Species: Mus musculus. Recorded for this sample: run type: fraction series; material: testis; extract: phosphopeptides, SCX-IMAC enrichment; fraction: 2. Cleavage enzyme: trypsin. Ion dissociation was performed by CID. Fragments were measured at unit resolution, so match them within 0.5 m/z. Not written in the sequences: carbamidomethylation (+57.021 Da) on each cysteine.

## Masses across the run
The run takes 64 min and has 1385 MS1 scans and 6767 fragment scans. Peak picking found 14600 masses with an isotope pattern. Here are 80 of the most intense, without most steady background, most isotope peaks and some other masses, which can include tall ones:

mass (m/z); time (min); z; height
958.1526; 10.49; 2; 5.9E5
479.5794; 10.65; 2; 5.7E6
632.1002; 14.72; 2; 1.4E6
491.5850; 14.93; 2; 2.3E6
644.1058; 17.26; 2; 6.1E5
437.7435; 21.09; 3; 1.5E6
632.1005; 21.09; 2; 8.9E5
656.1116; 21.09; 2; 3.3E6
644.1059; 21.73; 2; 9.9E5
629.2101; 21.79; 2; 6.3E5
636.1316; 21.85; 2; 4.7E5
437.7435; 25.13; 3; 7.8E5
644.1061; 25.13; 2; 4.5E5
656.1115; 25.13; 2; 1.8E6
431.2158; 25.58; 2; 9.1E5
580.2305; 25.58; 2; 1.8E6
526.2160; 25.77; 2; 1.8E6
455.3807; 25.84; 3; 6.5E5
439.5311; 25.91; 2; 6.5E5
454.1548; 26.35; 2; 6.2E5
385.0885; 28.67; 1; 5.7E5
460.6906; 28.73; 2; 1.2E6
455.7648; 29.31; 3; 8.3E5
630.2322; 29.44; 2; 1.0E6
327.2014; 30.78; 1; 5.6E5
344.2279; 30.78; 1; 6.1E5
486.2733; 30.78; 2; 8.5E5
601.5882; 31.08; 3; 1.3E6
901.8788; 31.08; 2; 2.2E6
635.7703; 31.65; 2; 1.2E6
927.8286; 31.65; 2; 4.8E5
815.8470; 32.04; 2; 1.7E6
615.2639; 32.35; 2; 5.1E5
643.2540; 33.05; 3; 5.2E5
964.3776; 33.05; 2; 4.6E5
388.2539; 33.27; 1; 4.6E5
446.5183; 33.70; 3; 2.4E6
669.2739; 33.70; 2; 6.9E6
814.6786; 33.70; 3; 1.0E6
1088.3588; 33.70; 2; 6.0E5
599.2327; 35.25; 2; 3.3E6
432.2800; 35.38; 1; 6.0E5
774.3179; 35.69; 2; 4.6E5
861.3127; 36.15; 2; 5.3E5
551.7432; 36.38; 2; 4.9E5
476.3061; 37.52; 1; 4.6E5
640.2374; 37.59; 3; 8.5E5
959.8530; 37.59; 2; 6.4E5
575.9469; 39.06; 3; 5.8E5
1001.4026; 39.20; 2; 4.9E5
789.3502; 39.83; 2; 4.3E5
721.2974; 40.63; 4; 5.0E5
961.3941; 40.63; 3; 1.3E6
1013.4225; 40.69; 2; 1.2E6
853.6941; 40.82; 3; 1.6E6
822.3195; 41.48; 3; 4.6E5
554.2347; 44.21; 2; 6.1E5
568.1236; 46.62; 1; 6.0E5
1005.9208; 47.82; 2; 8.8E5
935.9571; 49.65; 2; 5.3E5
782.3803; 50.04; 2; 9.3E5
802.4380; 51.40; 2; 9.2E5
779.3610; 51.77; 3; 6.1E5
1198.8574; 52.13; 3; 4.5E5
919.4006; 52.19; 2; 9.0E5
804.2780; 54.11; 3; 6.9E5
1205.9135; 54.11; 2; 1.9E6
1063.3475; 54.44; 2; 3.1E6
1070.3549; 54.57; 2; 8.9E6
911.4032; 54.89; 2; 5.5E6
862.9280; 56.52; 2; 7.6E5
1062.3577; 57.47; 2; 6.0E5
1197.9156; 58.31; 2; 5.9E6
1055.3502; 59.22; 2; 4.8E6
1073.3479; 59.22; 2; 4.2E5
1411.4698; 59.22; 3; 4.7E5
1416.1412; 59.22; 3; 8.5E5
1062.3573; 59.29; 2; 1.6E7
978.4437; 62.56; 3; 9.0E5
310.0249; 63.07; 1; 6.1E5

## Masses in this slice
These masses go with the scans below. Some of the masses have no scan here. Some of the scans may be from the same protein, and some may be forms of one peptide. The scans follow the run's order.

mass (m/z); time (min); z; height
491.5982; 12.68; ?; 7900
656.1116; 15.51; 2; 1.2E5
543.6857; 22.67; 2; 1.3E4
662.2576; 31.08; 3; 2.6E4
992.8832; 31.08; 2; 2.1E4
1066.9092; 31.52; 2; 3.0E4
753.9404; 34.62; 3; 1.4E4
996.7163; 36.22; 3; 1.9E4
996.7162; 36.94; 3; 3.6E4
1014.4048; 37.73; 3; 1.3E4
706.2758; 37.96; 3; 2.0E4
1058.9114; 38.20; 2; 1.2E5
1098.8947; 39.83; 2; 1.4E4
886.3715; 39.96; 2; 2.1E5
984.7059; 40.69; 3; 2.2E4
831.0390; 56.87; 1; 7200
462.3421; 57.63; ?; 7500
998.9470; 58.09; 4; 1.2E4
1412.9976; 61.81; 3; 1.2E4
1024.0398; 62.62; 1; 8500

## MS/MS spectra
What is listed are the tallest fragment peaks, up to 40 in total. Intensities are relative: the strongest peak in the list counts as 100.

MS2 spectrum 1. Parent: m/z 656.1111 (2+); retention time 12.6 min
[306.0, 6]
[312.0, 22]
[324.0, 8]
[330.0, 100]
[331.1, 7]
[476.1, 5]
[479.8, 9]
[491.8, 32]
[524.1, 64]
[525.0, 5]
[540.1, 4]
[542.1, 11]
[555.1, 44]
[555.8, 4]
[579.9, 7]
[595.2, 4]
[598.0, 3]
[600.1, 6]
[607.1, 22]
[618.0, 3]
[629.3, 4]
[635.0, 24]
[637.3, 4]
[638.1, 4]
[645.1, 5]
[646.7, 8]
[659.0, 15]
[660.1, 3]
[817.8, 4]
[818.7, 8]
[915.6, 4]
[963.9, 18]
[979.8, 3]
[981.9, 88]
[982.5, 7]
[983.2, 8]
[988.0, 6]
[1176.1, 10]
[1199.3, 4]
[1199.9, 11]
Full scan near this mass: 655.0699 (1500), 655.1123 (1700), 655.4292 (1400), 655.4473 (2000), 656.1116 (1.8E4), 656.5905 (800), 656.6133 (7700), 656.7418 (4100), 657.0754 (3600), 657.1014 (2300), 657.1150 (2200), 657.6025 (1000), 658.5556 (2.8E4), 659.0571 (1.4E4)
Annotation: none made
Best candidate: no peptide assigned

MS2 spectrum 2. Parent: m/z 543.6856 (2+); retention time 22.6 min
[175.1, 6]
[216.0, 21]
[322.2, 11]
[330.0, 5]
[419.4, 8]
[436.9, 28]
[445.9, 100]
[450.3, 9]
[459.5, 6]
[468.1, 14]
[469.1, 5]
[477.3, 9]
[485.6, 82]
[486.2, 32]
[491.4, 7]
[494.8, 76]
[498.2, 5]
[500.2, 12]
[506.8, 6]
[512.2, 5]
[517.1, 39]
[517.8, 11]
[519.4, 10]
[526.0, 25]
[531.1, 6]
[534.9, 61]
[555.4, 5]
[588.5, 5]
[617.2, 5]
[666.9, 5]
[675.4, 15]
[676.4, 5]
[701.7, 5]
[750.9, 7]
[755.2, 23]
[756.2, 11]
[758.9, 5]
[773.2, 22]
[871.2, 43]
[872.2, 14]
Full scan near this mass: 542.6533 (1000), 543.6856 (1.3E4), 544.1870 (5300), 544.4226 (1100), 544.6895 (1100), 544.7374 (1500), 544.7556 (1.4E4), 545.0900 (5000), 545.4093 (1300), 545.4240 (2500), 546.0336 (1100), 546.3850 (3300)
Annotation: 175.1 y1 +R, 322.2 y2 +F, 450.3 y3 +Q, 617.2 y4 +S[+79.9663], 871.2 y6 +S[+79.9663]S, 500.2 y7^2 +Q, 216.0 b2 +SQ, 519.4 y4-H3PO4, 773.2 y6-H3PO4, 494.8 precursor-H3PO4^2, 534.9 precursor-H2O^2, 872.2 y6 iso1
Best candidate: SQS[+79.9663]SS[+79.9663]QFR, 80% or SQSS[+79.9663]S[+79.9663]QFR, 10% or SQS[+79.9663]S[+79.9663]SQFR, 5%
The doubt is over which residue is modified.

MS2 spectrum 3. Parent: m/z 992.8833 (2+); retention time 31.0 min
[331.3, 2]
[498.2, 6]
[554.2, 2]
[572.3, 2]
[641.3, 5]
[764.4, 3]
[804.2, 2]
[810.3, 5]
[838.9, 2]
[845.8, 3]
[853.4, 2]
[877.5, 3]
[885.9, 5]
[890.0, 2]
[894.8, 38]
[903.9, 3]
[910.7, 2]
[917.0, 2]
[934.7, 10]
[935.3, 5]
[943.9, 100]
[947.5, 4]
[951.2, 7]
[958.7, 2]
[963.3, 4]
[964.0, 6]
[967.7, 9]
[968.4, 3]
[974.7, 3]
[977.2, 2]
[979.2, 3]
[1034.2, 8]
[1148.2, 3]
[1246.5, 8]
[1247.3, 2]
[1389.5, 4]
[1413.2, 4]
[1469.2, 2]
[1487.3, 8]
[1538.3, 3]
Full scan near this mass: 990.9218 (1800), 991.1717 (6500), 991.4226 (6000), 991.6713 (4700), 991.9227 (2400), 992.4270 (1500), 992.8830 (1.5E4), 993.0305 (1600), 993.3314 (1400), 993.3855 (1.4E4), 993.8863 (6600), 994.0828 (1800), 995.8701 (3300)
Annotation: 498.2 y4, 810.3 y7 +PSK, 977.2 y8 +S[+79.9663], 1034.2 y9 +G, 1246.5 y11 +PD, 1413.2 y12 +S[+79.9663], 572.3 b5, 951.2 b8 +S[+79.9663]PD, 1487.3 b13, 1148.2 y11-H3PO4, 554.2 b5-H2O, 641.3 b6-H3PO4, 853.4 b8-H3PO4, 1389.5 b13-H3PO4, 943.9 precursor-H3PO4^2, 1247.3 y11 iso1
Best candidate: TEEVLS[+79.9663]PDGS[+79.9663]PSKS[+79.9663]PSK, 80% or TEEVLS[+79.9663]PDGS[+79.9663]PSKSPS[+79.9663]K, 5% or TEEVLS[+79.9663]PDGSPS[+79.9663]KS[+79.9663]PSK, 5%
The doubt is over which residue is modified.

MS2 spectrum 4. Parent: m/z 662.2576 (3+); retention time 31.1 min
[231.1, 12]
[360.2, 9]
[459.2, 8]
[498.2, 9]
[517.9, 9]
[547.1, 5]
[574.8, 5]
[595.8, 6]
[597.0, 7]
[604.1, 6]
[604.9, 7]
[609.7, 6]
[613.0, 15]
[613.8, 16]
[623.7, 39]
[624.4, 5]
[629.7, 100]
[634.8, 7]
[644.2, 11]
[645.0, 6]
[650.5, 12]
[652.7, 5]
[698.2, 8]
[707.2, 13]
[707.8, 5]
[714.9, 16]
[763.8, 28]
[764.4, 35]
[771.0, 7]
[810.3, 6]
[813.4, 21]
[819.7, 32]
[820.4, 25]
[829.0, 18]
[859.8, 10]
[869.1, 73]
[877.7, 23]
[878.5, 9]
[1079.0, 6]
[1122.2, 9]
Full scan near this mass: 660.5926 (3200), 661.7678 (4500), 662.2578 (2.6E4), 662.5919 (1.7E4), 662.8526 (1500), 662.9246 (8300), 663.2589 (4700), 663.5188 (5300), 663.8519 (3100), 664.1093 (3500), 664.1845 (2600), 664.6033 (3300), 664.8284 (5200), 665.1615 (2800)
Annotation: 498.2 y4, 810.3 y7 +PSK, 517.9 y9^2 +GS[+79.9663], 623.7 y11^2 +PD, 707.2 y12^2 +S[+79.9663], 763.8 y13^2 +L, 813.4 y14^2 +V, 877.7 y15^2 +E, 231.1 b2 +TE, 360.2 b3 +E, 459.2 b4 +V, 574.8 y11-H3PO4^2, 698.2 y12-H2O^2, 714.9 y13-H3PO4^2, 829.0 y15-H3PO4^2, 869.1 y15-H2O^2, 629.7 precursor-H3PO4^3
Best candidate: TEEVLS[+79.9663]PDGS[+79.9663]PSKS[+79.9663]PSK, 65% or TEEVLS[+79.9663]PDGS[+79.9663]PSKSPS[+79.9663]K, 20% or other, 15%
The doubt is over which residue is modified.

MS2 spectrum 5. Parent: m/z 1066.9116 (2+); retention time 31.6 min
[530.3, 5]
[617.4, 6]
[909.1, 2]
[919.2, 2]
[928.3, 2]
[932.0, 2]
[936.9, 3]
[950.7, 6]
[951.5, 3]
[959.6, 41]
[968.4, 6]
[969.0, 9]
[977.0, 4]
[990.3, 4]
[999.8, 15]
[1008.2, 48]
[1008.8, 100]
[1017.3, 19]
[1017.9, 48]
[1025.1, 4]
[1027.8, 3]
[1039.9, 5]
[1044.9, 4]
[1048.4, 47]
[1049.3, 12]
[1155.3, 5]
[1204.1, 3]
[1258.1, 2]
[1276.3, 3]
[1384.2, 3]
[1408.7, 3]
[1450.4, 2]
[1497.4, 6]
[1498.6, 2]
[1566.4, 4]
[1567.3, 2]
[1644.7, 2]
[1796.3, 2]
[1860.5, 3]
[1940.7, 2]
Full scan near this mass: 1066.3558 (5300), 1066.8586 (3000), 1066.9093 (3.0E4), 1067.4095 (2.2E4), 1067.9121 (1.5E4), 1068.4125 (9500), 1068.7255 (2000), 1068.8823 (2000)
Annotation: 1017.3 y8, 1276.3 y11 +STA, 919.2 y8-H3PO4, 990.3 y9-H3PO4, 1408.7 y13-H3PO4, 1860.5 b18-H3PO4, 1940.7 b18-H2O, 1017.9 precursor-H3PO4^2
Best candidate: S[+79.9663]ATLSSTESTAS[+79.9663]GM[+15.9949]QDEVR, 30% or SATLS[+79.9663]STESTAS[+79.9663]GM[+15.9949]QDEVR, 20% or SATLSS[+79.9663]TESTAS[+79.9663]GM[+15.9949]QDEVR, 15% or SAT[+79.9663]LSSTESTAS[+79.9663]GM[+15.9949]QDEVR, 10% or other, 25%
The doubt is over which residue is modified.

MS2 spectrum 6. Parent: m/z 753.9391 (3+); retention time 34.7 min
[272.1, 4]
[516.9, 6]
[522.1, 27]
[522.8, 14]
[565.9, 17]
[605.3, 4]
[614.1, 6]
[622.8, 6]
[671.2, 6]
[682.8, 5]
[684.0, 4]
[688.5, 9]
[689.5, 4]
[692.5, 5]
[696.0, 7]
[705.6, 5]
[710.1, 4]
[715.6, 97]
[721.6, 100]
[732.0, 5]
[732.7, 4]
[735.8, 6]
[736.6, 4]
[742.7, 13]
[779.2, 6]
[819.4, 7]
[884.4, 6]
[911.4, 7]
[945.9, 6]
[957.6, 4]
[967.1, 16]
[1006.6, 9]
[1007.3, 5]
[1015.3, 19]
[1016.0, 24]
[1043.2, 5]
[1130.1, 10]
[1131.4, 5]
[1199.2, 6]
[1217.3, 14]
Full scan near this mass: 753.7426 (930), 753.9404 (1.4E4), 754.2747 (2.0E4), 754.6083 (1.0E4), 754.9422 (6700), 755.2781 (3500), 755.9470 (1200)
Annotation: 272.1 y2 +PR, 522.1 y8^2, 622.8 y10^2 +NS, 1015.3 y16^2, 1016.0 b8, 1217.3 b10 +NS, 911.4 b15^2, 1199.2 b10-H2O, 692.5 b12-H3PO4^2, 732.0 b12-H2O^2, 565.9 y9^2 or b9^2, 1006.6 y16-H2O^2 or y16-NH3^2, 1130.1 y9 or b9, 721.6 precursor-H3PO4^3
Best candidate: TEMDKS[+79.9663]PFNSPS[+79.9663]PQDS[+79.9663]PR, 70% or TEMDKS[+79.9663]PFNS[+79.9663]PSPQDS[+79.9663]PR, 10% or TEMDKSPFNS[+79.9663]PS[+79.9663]PQDS[+79.9663]PR, 5% or other, 15%
The doubt is over which residue is modified.

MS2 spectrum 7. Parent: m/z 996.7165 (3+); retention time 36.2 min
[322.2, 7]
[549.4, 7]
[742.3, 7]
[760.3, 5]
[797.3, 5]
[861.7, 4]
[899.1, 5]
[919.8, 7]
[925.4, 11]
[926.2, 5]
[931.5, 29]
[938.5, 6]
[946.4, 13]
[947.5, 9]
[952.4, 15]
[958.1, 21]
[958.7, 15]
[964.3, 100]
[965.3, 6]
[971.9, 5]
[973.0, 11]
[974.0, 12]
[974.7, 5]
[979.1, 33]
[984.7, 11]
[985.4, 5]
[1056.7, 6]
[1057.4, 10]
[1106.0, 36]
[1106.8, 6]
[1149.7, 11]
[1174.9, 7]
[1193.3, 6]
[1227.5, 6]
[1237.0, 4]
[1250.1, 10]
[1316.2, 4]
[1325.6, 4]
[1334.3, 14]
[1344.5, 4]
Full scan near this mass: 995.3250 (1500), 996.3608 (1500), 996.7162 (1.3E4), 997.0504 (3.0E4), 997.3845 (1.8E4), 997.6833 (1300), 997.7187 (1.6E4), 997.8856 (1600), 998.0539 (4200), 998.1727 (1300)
Annotation: 322.2 y2 +FR, 549.4 y9^2, 974.0 y16^2, 1057.4 y17^2 +S[+79.9663], 1106.0 y18^2 +P, 1149.7 y19^2 +S, 1250.1 y21^2 +NS, 946.4 b17^2, 1334.3 b24^2, 760.3 b8-H2O, 1227.5 b23-H3PO4^2, 925.4 y15^2 or y24^3, 958.1 y25-H2O^3 or y25-NH3^3, 964.3 precursor-H3PO4^3
Best candidate: VDSSTNSSPS[+79.9663]PQQS[+79.9663]ESLS[+79.9663]PAHTSDFR, 35% or VDSSTNSSPS[+79.9663]PQQSES[+79.9663]LS[+79.9663]PAHTSDFR, 25% or VDSSTNSSPS[+79.9663]PQQSESLS[+79.9663]PAHTS[+79.9663]DFR, 10% or VDSSTNSSPS[+79.9663]PQQSES[+79.9663]LSPAHTS[+79.9663]DFR, 10% or other, 20%
The doubt is over which residue is modified.

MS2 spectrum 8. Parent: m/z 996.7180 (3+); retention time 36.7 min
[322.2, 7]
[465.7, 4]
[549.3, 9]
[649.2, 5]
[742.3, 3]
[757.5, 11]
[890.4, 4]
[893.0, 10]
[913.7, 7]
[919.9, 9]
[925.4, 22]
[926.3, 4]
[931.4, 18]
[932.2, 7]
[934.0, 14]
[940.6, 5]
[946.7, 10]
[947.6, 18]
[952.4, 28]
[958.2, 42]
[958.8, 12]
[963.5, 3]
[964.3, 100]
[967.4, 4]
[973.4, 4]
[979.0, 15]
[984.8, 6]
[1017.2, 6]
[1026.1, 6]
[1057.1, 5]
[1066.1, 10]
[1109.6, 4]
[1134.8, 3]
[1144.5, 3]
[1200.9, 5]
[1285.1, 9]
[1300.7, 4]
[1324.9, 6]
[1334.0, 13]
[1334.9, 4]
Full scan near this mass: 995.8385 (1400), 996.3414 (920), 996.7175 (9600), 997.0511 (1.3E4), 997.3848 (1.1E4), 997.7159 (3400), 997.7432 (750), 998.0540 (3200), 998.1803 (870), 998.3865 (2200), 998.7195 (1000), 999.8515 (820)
Annotation: 322.2 y2 +FR, 465.7 y8^2, 549.3 y9^2 +S[+79.9663], 649.2 y11^2 +SL, 757.5 y13^2 +SE, 934.0 y16^2 +PQQ, 1066.1 y18^2 +PS[+79.9663], 1300.7 y22^2, 946.7 b17^2, 1334.0 b24^2, 1057.1 y18-H2O^2, 1200.9 y21-H3PO4^2, 893.0 y24-H3PO4^3, 931.4 y25-H3PO4^3, 1285.1 b24-H3PO4^2, 958.2 y25-H2O^3 or y25-NH3^3, 964.3 precursor-H3PO4^3
Best candidate: VDSSTNSS[+79.9663]PS[+79.9663]PQQSESLS[+79.9663]PAHTSDFR, 65% or VDSSTNSS[+79.9663]PS[+79.9663]PQQSES[+79.9663]LSPAHTSDFR, 5% or other, 30%
The doubt is over which residue is modified.

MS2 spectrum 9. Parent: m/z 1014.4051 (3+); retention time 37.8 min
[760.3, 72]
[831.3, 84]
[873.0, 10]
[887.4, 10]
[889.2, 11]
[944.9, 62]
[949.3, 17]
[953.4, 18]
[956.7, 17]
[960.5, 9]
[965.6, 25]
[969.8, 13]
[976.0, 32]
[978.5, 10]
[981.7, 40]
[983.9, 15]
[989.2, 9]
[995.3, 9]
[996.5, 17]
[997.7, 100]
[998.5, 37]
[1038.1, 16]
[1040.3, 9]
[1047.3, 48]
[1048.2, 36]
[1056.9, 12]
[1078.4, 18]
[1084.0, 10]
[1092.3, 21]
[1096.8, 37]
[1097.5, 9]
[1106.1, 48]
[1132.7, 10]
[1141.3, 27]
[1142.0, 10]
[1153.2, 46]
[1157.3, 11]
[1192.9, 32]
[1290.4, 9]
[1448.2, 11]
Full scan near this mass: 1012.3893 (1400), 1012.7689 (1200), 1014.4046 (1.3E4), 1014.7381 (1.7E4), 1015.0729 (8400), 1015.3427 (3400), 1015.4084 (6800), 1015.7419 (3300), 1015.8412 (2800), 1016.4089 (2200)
Annotation: 760.3 y7, 831.3 y8 +A, 960.5 y9 +E, 1047.3 y10 +S, 944.9 y17^2, 1078.4 y19^2 +S[+79.9663]V, 1192.9 y21^2 +TE, 887.4 b9, 1153.2 b11 +S[+79.9663]V, 997.7 b18^2, 1106.1 b20^2 +SE, 1448.2 b27^2, 1056.9 b20-H3PO4^2, 1096.8 b20-H2O^2, 1092.3 b21-H3PO4^2, 1141.3 b21^2 or b22-H3PO4^2, 981.7 precursor-H3PO4^3, 1048.2 y10 iso1
Best candidate: ATNLAGETES[+79.9663]VS[+79.9663]DCADNVSEAPATSEQK, 45% or ATNLAGET[+79.9663]ESVS[+79.9663]DCADNVSEAPATSEQK, 25% or AT[+79.9663]NLAGETESVS[+79.9663]DCADNVSEAPATSEQK, 15% or other, 15%
The doubt is over which residue is modified.

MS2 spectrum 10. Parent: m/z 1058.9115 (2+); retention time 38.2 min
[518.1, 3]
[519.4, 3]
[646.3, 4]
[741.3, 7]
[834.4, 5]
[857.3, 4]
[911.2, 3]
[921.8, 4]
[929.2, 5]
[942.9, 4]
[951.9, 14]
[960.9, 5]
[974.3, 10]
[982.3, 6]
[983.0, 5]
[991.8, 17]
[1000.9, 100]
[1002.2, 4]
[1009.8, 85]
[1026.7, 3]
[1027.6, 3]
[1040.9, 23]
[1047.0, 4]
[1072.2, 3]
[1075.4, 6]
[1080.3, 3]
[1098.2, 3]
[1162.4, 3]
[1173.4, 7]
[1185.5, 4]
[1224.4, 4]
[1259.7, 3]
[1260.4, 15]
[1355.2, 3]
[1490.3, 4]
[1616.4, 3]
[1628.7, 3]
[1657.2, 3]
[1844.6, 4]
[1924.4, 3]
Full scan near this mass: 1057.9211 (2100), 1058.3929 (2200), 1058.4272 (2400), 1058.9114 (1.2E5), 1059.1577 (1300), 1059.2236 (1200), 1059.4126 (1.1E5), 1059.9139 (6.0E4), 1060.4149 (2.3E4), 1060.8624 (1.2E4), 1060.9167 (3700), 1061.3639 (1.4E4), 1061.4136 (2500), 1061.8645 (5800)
Annotation: 518.1 y4, 646.3 y5 +Q, 834.4 y7 +GM, 1072.2 y9 +AS[+79.9663], 1173.4 y10 +T, 1260.4 y11 +S, 929.2 y16^2, 857.3 b8, 974.3 y9-H3PO4, 1075.4 y10-H3PO4, 1162.4 y11-H3PO4, 1185.5 b12-H3PO4, 1616.4 b16-H3PO4, 1844.6 b18-H3PO4, 1009.8 precursor-H3PO4^2
Best candidate: SATLSS[+79.9663]TESTAS[+79.9663]GMQDEVR, 30% or SATLS[+79.9663]STESTAS[+79.9663]GMQDEVR, 30% or S[+79.9663]ATLSSTESTAS[+79.9663]GMQDEVR, 10% or SATLSS[+79.9663]TEST[+79.9663]ASGMQDEVR, 5% or other, 25%
The doubt is over which residue is modified.

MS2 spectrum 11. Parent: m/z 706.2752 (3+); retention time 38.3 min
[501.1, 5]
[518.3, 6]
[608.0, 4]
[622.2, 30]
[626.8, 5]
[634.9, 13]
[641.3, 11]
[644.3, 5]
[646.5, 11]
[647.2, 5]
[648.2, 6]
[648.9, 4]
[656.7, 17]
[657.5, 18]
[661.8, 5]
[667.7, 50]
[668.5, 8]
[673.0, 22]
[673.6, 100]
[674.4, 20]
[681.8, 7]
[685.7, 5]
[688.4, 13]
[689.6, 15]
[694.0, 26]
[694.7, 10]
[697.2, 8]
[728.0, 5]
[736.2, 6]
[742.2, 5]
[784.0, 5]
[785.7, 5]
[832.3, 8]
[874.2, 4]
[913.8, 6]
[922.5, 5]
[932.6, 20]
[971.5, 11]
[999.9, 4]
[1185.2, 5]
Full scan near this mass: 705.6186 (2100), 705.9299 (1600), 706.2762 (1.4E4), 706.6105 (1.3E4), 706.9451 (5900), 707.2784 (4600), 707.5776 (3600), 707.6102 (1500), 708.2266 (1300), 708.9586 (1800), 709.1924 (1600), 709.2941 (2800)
Annotation: 518.3 y4, 736.2 b14^2, 922.5 b17^2 +QDE, 784.0 y15-H3PO4^2, 661.8 b13-H2O^2, 646.5 y5 or y12-H3PO4^2, 673.6 precursor-H3PO4^3
Best candidate: S[+79.9663]ATLSSTESTAS[+79.9663]GMQDEVR, 20% or SATLSSTES[+79.9663]TAS[+79.9663]GMQDEVR, 15% or SATLS[+79.9663]STESTAS[+79.9663]GMQDEVR, 10% or SAT[+79.9663]LSSTESTAS[+79.9663]GMQDEVR, 10% or other, 45%
The doubt is over which residue is modified.

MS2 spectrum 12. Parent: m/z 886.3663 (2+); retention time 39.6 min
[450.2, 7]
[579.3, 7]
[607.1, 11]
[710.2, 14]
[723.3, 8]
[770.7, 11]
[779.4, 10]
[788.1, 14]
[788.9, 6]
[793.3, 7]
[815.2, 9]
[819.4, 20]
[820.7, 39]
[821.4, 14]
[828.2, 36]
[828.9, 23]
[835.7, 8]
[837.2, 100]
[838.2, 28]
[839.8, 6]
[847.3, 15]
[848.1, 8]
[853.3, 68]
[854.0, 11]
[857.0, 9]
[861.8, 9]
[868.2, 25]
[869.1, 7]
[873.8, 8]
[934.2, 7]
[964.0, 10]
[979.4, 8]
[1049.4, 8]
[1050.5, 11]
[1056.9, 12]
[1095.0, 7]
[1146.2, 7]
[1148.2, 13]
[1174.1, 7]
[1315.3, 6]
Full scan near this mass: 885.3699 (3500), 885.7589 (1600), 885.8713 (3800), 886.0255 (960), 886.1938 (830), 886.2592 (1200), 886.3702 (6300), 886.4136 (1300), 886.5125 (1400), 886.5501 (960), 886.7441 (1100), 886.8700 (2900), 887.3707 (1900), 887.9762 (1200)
Annotation: 710.2 y6, 934.2 y8 +GS[+79.9663], 1049.4 y9 +D, 1148.2 y10 +V, 723.3 b7, 793.3 y14-H2O^2, 607.1 b6-NH3, 1315.3 b13-H2O, 837.2 precursor-H3PO4^2
Best candidate: APDVLQVDGS[+79.9663]PSSS[+79.9663]PR, 55% or APDVLQVDGS[+79.9663]PSS[+79.9663]SPR, 20% or APDVLQVDGS[+79.9663]PS[+79.9663]SSPR, 15%
The doubt is over which residue is modified.

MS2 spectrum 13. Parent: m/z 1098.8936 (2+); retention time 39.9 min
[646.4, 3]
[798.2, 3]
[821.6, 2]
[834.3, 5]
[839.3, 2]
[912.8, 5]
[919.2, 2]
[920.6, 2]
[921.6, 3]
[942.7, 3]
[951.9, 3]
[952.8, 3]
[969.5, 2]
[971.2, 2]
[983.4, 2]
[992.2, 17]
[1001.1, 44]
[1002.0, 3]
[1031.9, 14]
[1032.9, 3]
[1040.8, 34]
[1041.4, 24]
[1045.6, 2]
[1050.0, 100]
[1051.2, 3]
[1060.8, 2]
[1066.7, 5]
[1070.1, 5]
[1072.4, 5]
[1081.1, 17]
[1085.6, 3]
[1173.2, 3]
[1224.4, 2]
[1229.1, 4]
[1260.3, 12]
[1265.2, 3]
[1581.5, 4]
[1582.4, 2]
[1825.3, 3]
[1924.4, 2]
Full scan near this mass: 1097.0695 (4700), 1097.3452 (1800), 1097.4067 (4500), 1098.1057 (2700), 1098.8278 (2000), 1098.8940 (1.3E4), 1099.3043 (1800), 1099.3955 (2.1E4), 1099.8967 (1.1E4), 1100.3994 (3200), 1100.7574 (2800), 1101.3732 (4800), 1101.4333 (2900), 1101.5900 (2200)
Annotation: 834.3 y7, 1001.1 y8 +S[+79.9663], 1072.4 y9 +A, 1173.2 y10 +T, 1260.3 y11 +S, 912.8 y15^2, 969.5 y16^2 +L, 983.4 y8-H2O, 839.3 b8-H3PO4, 919.2 b8-H2O, 1265.2 b12-H3PO4, 1581.5 b15-H3PO4, 1825.3 b17-H3PO4, 1924.4 b18-H3PO4, 1050.0 precursor-H3PO4^2, 1002.0 y8 iso1, 1582.4 b15-H3PO4 iso1
Best candidate: SATLS[+79.9663]S[+79.9663]TESTAS[+79.9663]GMQDEVR, 50% or SATLS[+79.9663]ST[+79.9663]ESTAS[+79.9663]GMQDEVR, 10% or SATLS[+79.9663]S[+79.9663]TEST[+79.9663]ASGMQDEVR, 10% or SATLSS[+79.9663]T[+79.9663]ESTAS[+79.9663]GMQDEVR, 5% or other, 25%
The doubt is over which residue is modified.

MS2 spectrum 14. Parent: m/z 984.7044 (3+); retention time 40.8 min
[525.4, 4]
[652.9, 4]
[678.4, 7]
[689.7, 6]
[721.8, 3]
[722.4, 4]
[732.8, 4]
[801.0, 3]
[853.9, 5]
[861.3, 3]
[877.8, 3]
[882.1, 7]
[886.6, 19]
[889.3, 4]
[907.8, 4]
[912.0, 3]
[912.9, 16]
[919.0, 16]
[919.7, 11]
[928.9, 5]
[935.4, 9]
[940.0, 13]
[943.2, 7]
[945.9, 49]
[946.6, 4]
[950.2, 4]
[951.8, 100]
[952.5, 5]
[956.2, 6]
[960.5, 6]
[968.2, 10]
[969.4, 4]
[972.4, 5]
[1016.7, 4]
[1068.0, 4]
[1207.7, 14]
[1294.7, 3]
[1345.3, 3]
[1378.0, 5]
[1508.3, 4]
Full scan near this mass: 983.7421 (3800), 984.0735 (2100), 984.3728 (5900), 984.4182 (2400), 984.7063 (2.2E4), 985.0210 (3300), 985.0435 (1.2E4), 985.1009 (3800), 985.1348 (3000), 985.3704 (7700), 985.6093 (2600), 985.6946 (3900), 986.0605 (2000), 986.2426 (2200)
Annotation: none made
Best candidate: unassigned

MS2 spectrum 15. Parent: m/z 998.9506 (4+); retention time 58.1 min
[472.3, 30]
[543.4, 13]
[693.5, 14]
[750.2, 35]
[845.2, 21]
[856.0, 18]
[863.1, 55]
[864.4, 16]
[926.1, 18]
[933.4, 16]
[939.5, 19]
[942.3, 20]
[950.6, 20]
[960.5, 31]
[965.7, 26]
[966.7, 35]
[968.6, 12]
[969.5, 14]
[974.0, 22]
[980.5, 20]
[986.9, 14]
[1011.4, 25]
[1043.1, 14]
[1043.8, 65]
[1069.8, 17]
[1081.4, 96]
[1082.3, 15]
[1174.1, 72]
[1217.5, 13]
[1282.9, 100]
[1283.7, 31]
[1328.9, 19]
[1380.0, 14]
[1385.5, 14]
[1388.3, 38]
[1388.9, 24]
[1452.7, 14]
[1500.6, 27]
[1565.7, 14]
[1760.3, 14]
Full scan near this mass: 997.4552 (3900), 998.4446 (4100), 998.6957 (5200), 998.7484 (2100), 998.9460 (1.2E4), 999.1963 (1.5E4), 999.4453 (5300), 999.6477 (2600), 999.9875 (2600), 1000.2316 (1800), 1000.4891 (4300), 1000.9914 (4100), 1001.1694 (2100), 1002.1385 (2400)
Annotation: 472.3 y4, 543.4 y5 +A, 1385.5 y12, 693.5 y12^2, 1069.8 y19^2, 1282.9 y23^2, 1388.3 y25^2 +PL, 750.2 b6, 960.5 b8 +LP, 1760.3 b31^2, 942.3 b8-H2O, 974.0 precursor-H3PO4^4
Best candidate: VLTCYLLPQQPLPSLEDAGQQSS[+79.9663]PSESCS[+79.9663]DAPLSR at M+2, 20% or VLTCYLLPQQPLPSLEDAGQQSS[+79.9663]PSES[+79.9663]CSDAPLSR at M+2, 15% or VLTCYLLPQQPLPSLEDAGQQSS[+79.9663]PS[+79.9663]ESCSDAPLSR at M+2, 10% or VLTCYLLPQQPLPS[+79.9663]LEDAGQQSSPSESCS[+79.9663]DAPLSR at M+2, 10% or other, 45%
The doubt is over which residue is modified.

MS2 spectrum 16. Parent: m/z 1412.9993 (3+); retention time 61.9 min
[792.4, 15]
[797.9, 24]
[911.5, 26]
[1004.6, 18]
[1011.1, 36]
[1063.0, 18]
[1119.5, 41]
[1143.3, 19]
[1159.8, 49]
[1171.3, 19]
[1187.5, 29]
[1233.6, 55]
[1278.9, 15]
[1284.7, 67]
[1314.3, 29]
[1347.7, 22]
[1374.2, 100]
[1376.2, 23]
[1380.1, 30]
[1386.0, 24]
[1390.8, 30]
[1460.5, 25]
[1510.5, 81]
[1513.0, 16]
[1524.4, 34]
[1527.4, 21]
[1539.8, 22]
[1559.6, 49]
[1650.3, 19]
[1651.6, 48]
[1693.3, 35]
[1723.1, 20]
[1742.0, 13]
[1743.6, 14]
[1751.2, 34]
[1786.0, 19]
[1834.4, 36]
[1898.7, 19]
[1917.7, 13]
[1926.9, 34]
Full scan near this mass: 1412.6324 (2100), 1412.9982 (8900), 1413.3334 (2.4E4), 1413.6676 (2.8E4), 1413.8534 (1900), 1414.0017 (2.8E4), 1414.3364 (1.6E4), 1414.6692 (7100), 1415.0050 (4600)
Annotation: 792.4 y6, 1004.6 y8 +PD, 1171.3 y9 +S[+79.9663], 1284.7 y10 +L, 797.9 y13^2 +PGR, 1011.1 y17^2, 1233.6 y21^2, 1460.5 y25^2, 1559.6 y27^2 +PT, 1651.6 y29^2 +PS, 1751.2 y31^2 +PT, 1926.9 y35^2, 1119.5 b12, 1159.8 b23^2, 1723.1 b33^2, 911.5 y16-H3PO4^2, 1742.0 y31-H2O^2, 1786.0 y33-H3PO4^2
Best candidate: LAEAPSPAPTPSPTPLEDFGLQTSAS[+79.9663]PGRLS[+79.9663]PDFVEELR, 55% or LAEAPSPAPTPSPTPLEDFGLQTS[+79.9663]ASPGRLS[+79.9663]PDFVEELR, 25% or other, 20%
The doubt is over which residue is modified.

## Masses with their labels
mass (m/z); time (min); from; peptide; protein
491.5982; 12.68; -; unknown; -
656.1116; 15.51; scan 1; unknown; -
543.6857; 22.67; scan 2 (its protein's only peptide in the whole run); SQS[+79.9663]SS[+79.9663]QFR (site uncertain); Ppp2r5e (rests on one peptide)
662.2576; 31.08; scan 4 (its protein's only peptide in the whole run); TEEVLS[+79.9663]PDGS[+79.9663]PSKS[+79.9663]PSK (site uncertain); Add3 (rests on one peptide)
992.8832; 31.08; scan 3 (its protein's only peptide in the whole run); TEEVLS[+79.9663]PDGS[+79.9663]PSKS[+79.9663]PSK (site uncertain); Add3 (rests on one peptide)
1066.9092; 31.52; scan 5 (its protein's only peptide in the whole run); S[+79.9663]ATLSSTESTAS[+79.9663]GM[+15.9949]QDEVR (only a guess); Akap12, if the peptide is right (rests on one peptide)
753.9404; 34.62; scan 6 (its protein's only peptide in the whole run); TEMDKS[+79.9663]PFNSPS[+79.9663]PQDS[+79.9663]PR (site uncertain); Nfic (rests on one peptide)
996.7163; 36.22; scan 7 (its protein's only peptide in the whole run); VDSSTNSSPS[+79.9663]PQQS[+79.9663]ESLS[+79.9663]PAHTSDFR (only a guess); Bcl7b, if the peptide is right (rests on one peptide)
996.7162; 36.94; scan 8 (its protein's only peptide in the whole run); VDSSTNSS[+79.9663]PS[+79.9663]PQQSESLS[+79.9663]PAHTSDFR (uncertain); Bcl7b, if the peptide is right (rests on one peptide)
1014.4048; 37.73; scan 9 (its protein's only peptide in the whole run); ATNLAGETES[+79.9663]VS[+79.9663]DCADNVSEAPATSEQK (site uncertain); Lrba (rests on one peptide)
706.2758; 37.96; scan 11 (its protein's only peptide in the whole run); S[+79.9663]ATLSSTESTAS[+79.9663]GMQDEVR (only a guess); Akap12, if the peptide is right (rests on one peptide)
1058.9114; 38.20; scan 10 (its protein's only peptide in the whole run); SATLSS[+79.9663]TESTAS[+79.9663]GMQDEVR (only a guess); Akap12, if the peptide is right (rests on one peptide)
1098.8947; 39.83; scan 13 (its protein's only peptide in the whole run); SATLS[+79.9663]S[+79.9663]TESTAS[+79.9663]GMQDEVR (uncertain); Akap12, if the peptide is right (rests on one peptide)
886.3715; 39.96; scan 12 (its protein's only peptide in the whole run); APDVLQVDGS[+79.9663]PSSS[+79.9663]PR (site uncertain); Cux1 (rests on one peptide)
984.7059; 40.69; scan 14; unknown; -
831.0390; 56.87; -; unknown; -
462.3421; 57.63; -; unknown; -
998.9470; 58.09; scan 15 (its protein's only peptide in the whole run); VLTCYLLPQQPLPSLEDAGQQSS[+79.9663]PSESCS[+79.9663]DAPLSR at M+2 (only a guess); Scrib, if the peptide is right (rests on one peptide)
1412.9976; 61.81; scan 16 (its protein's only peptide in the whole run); LAEAPSPAPTPSPTPLEDFGLQTSAS[+79.9663]PGRLS[+79.9663]PDFVEELR (site uncertain); a variant or close relative of Scrib (rests on one peptide)
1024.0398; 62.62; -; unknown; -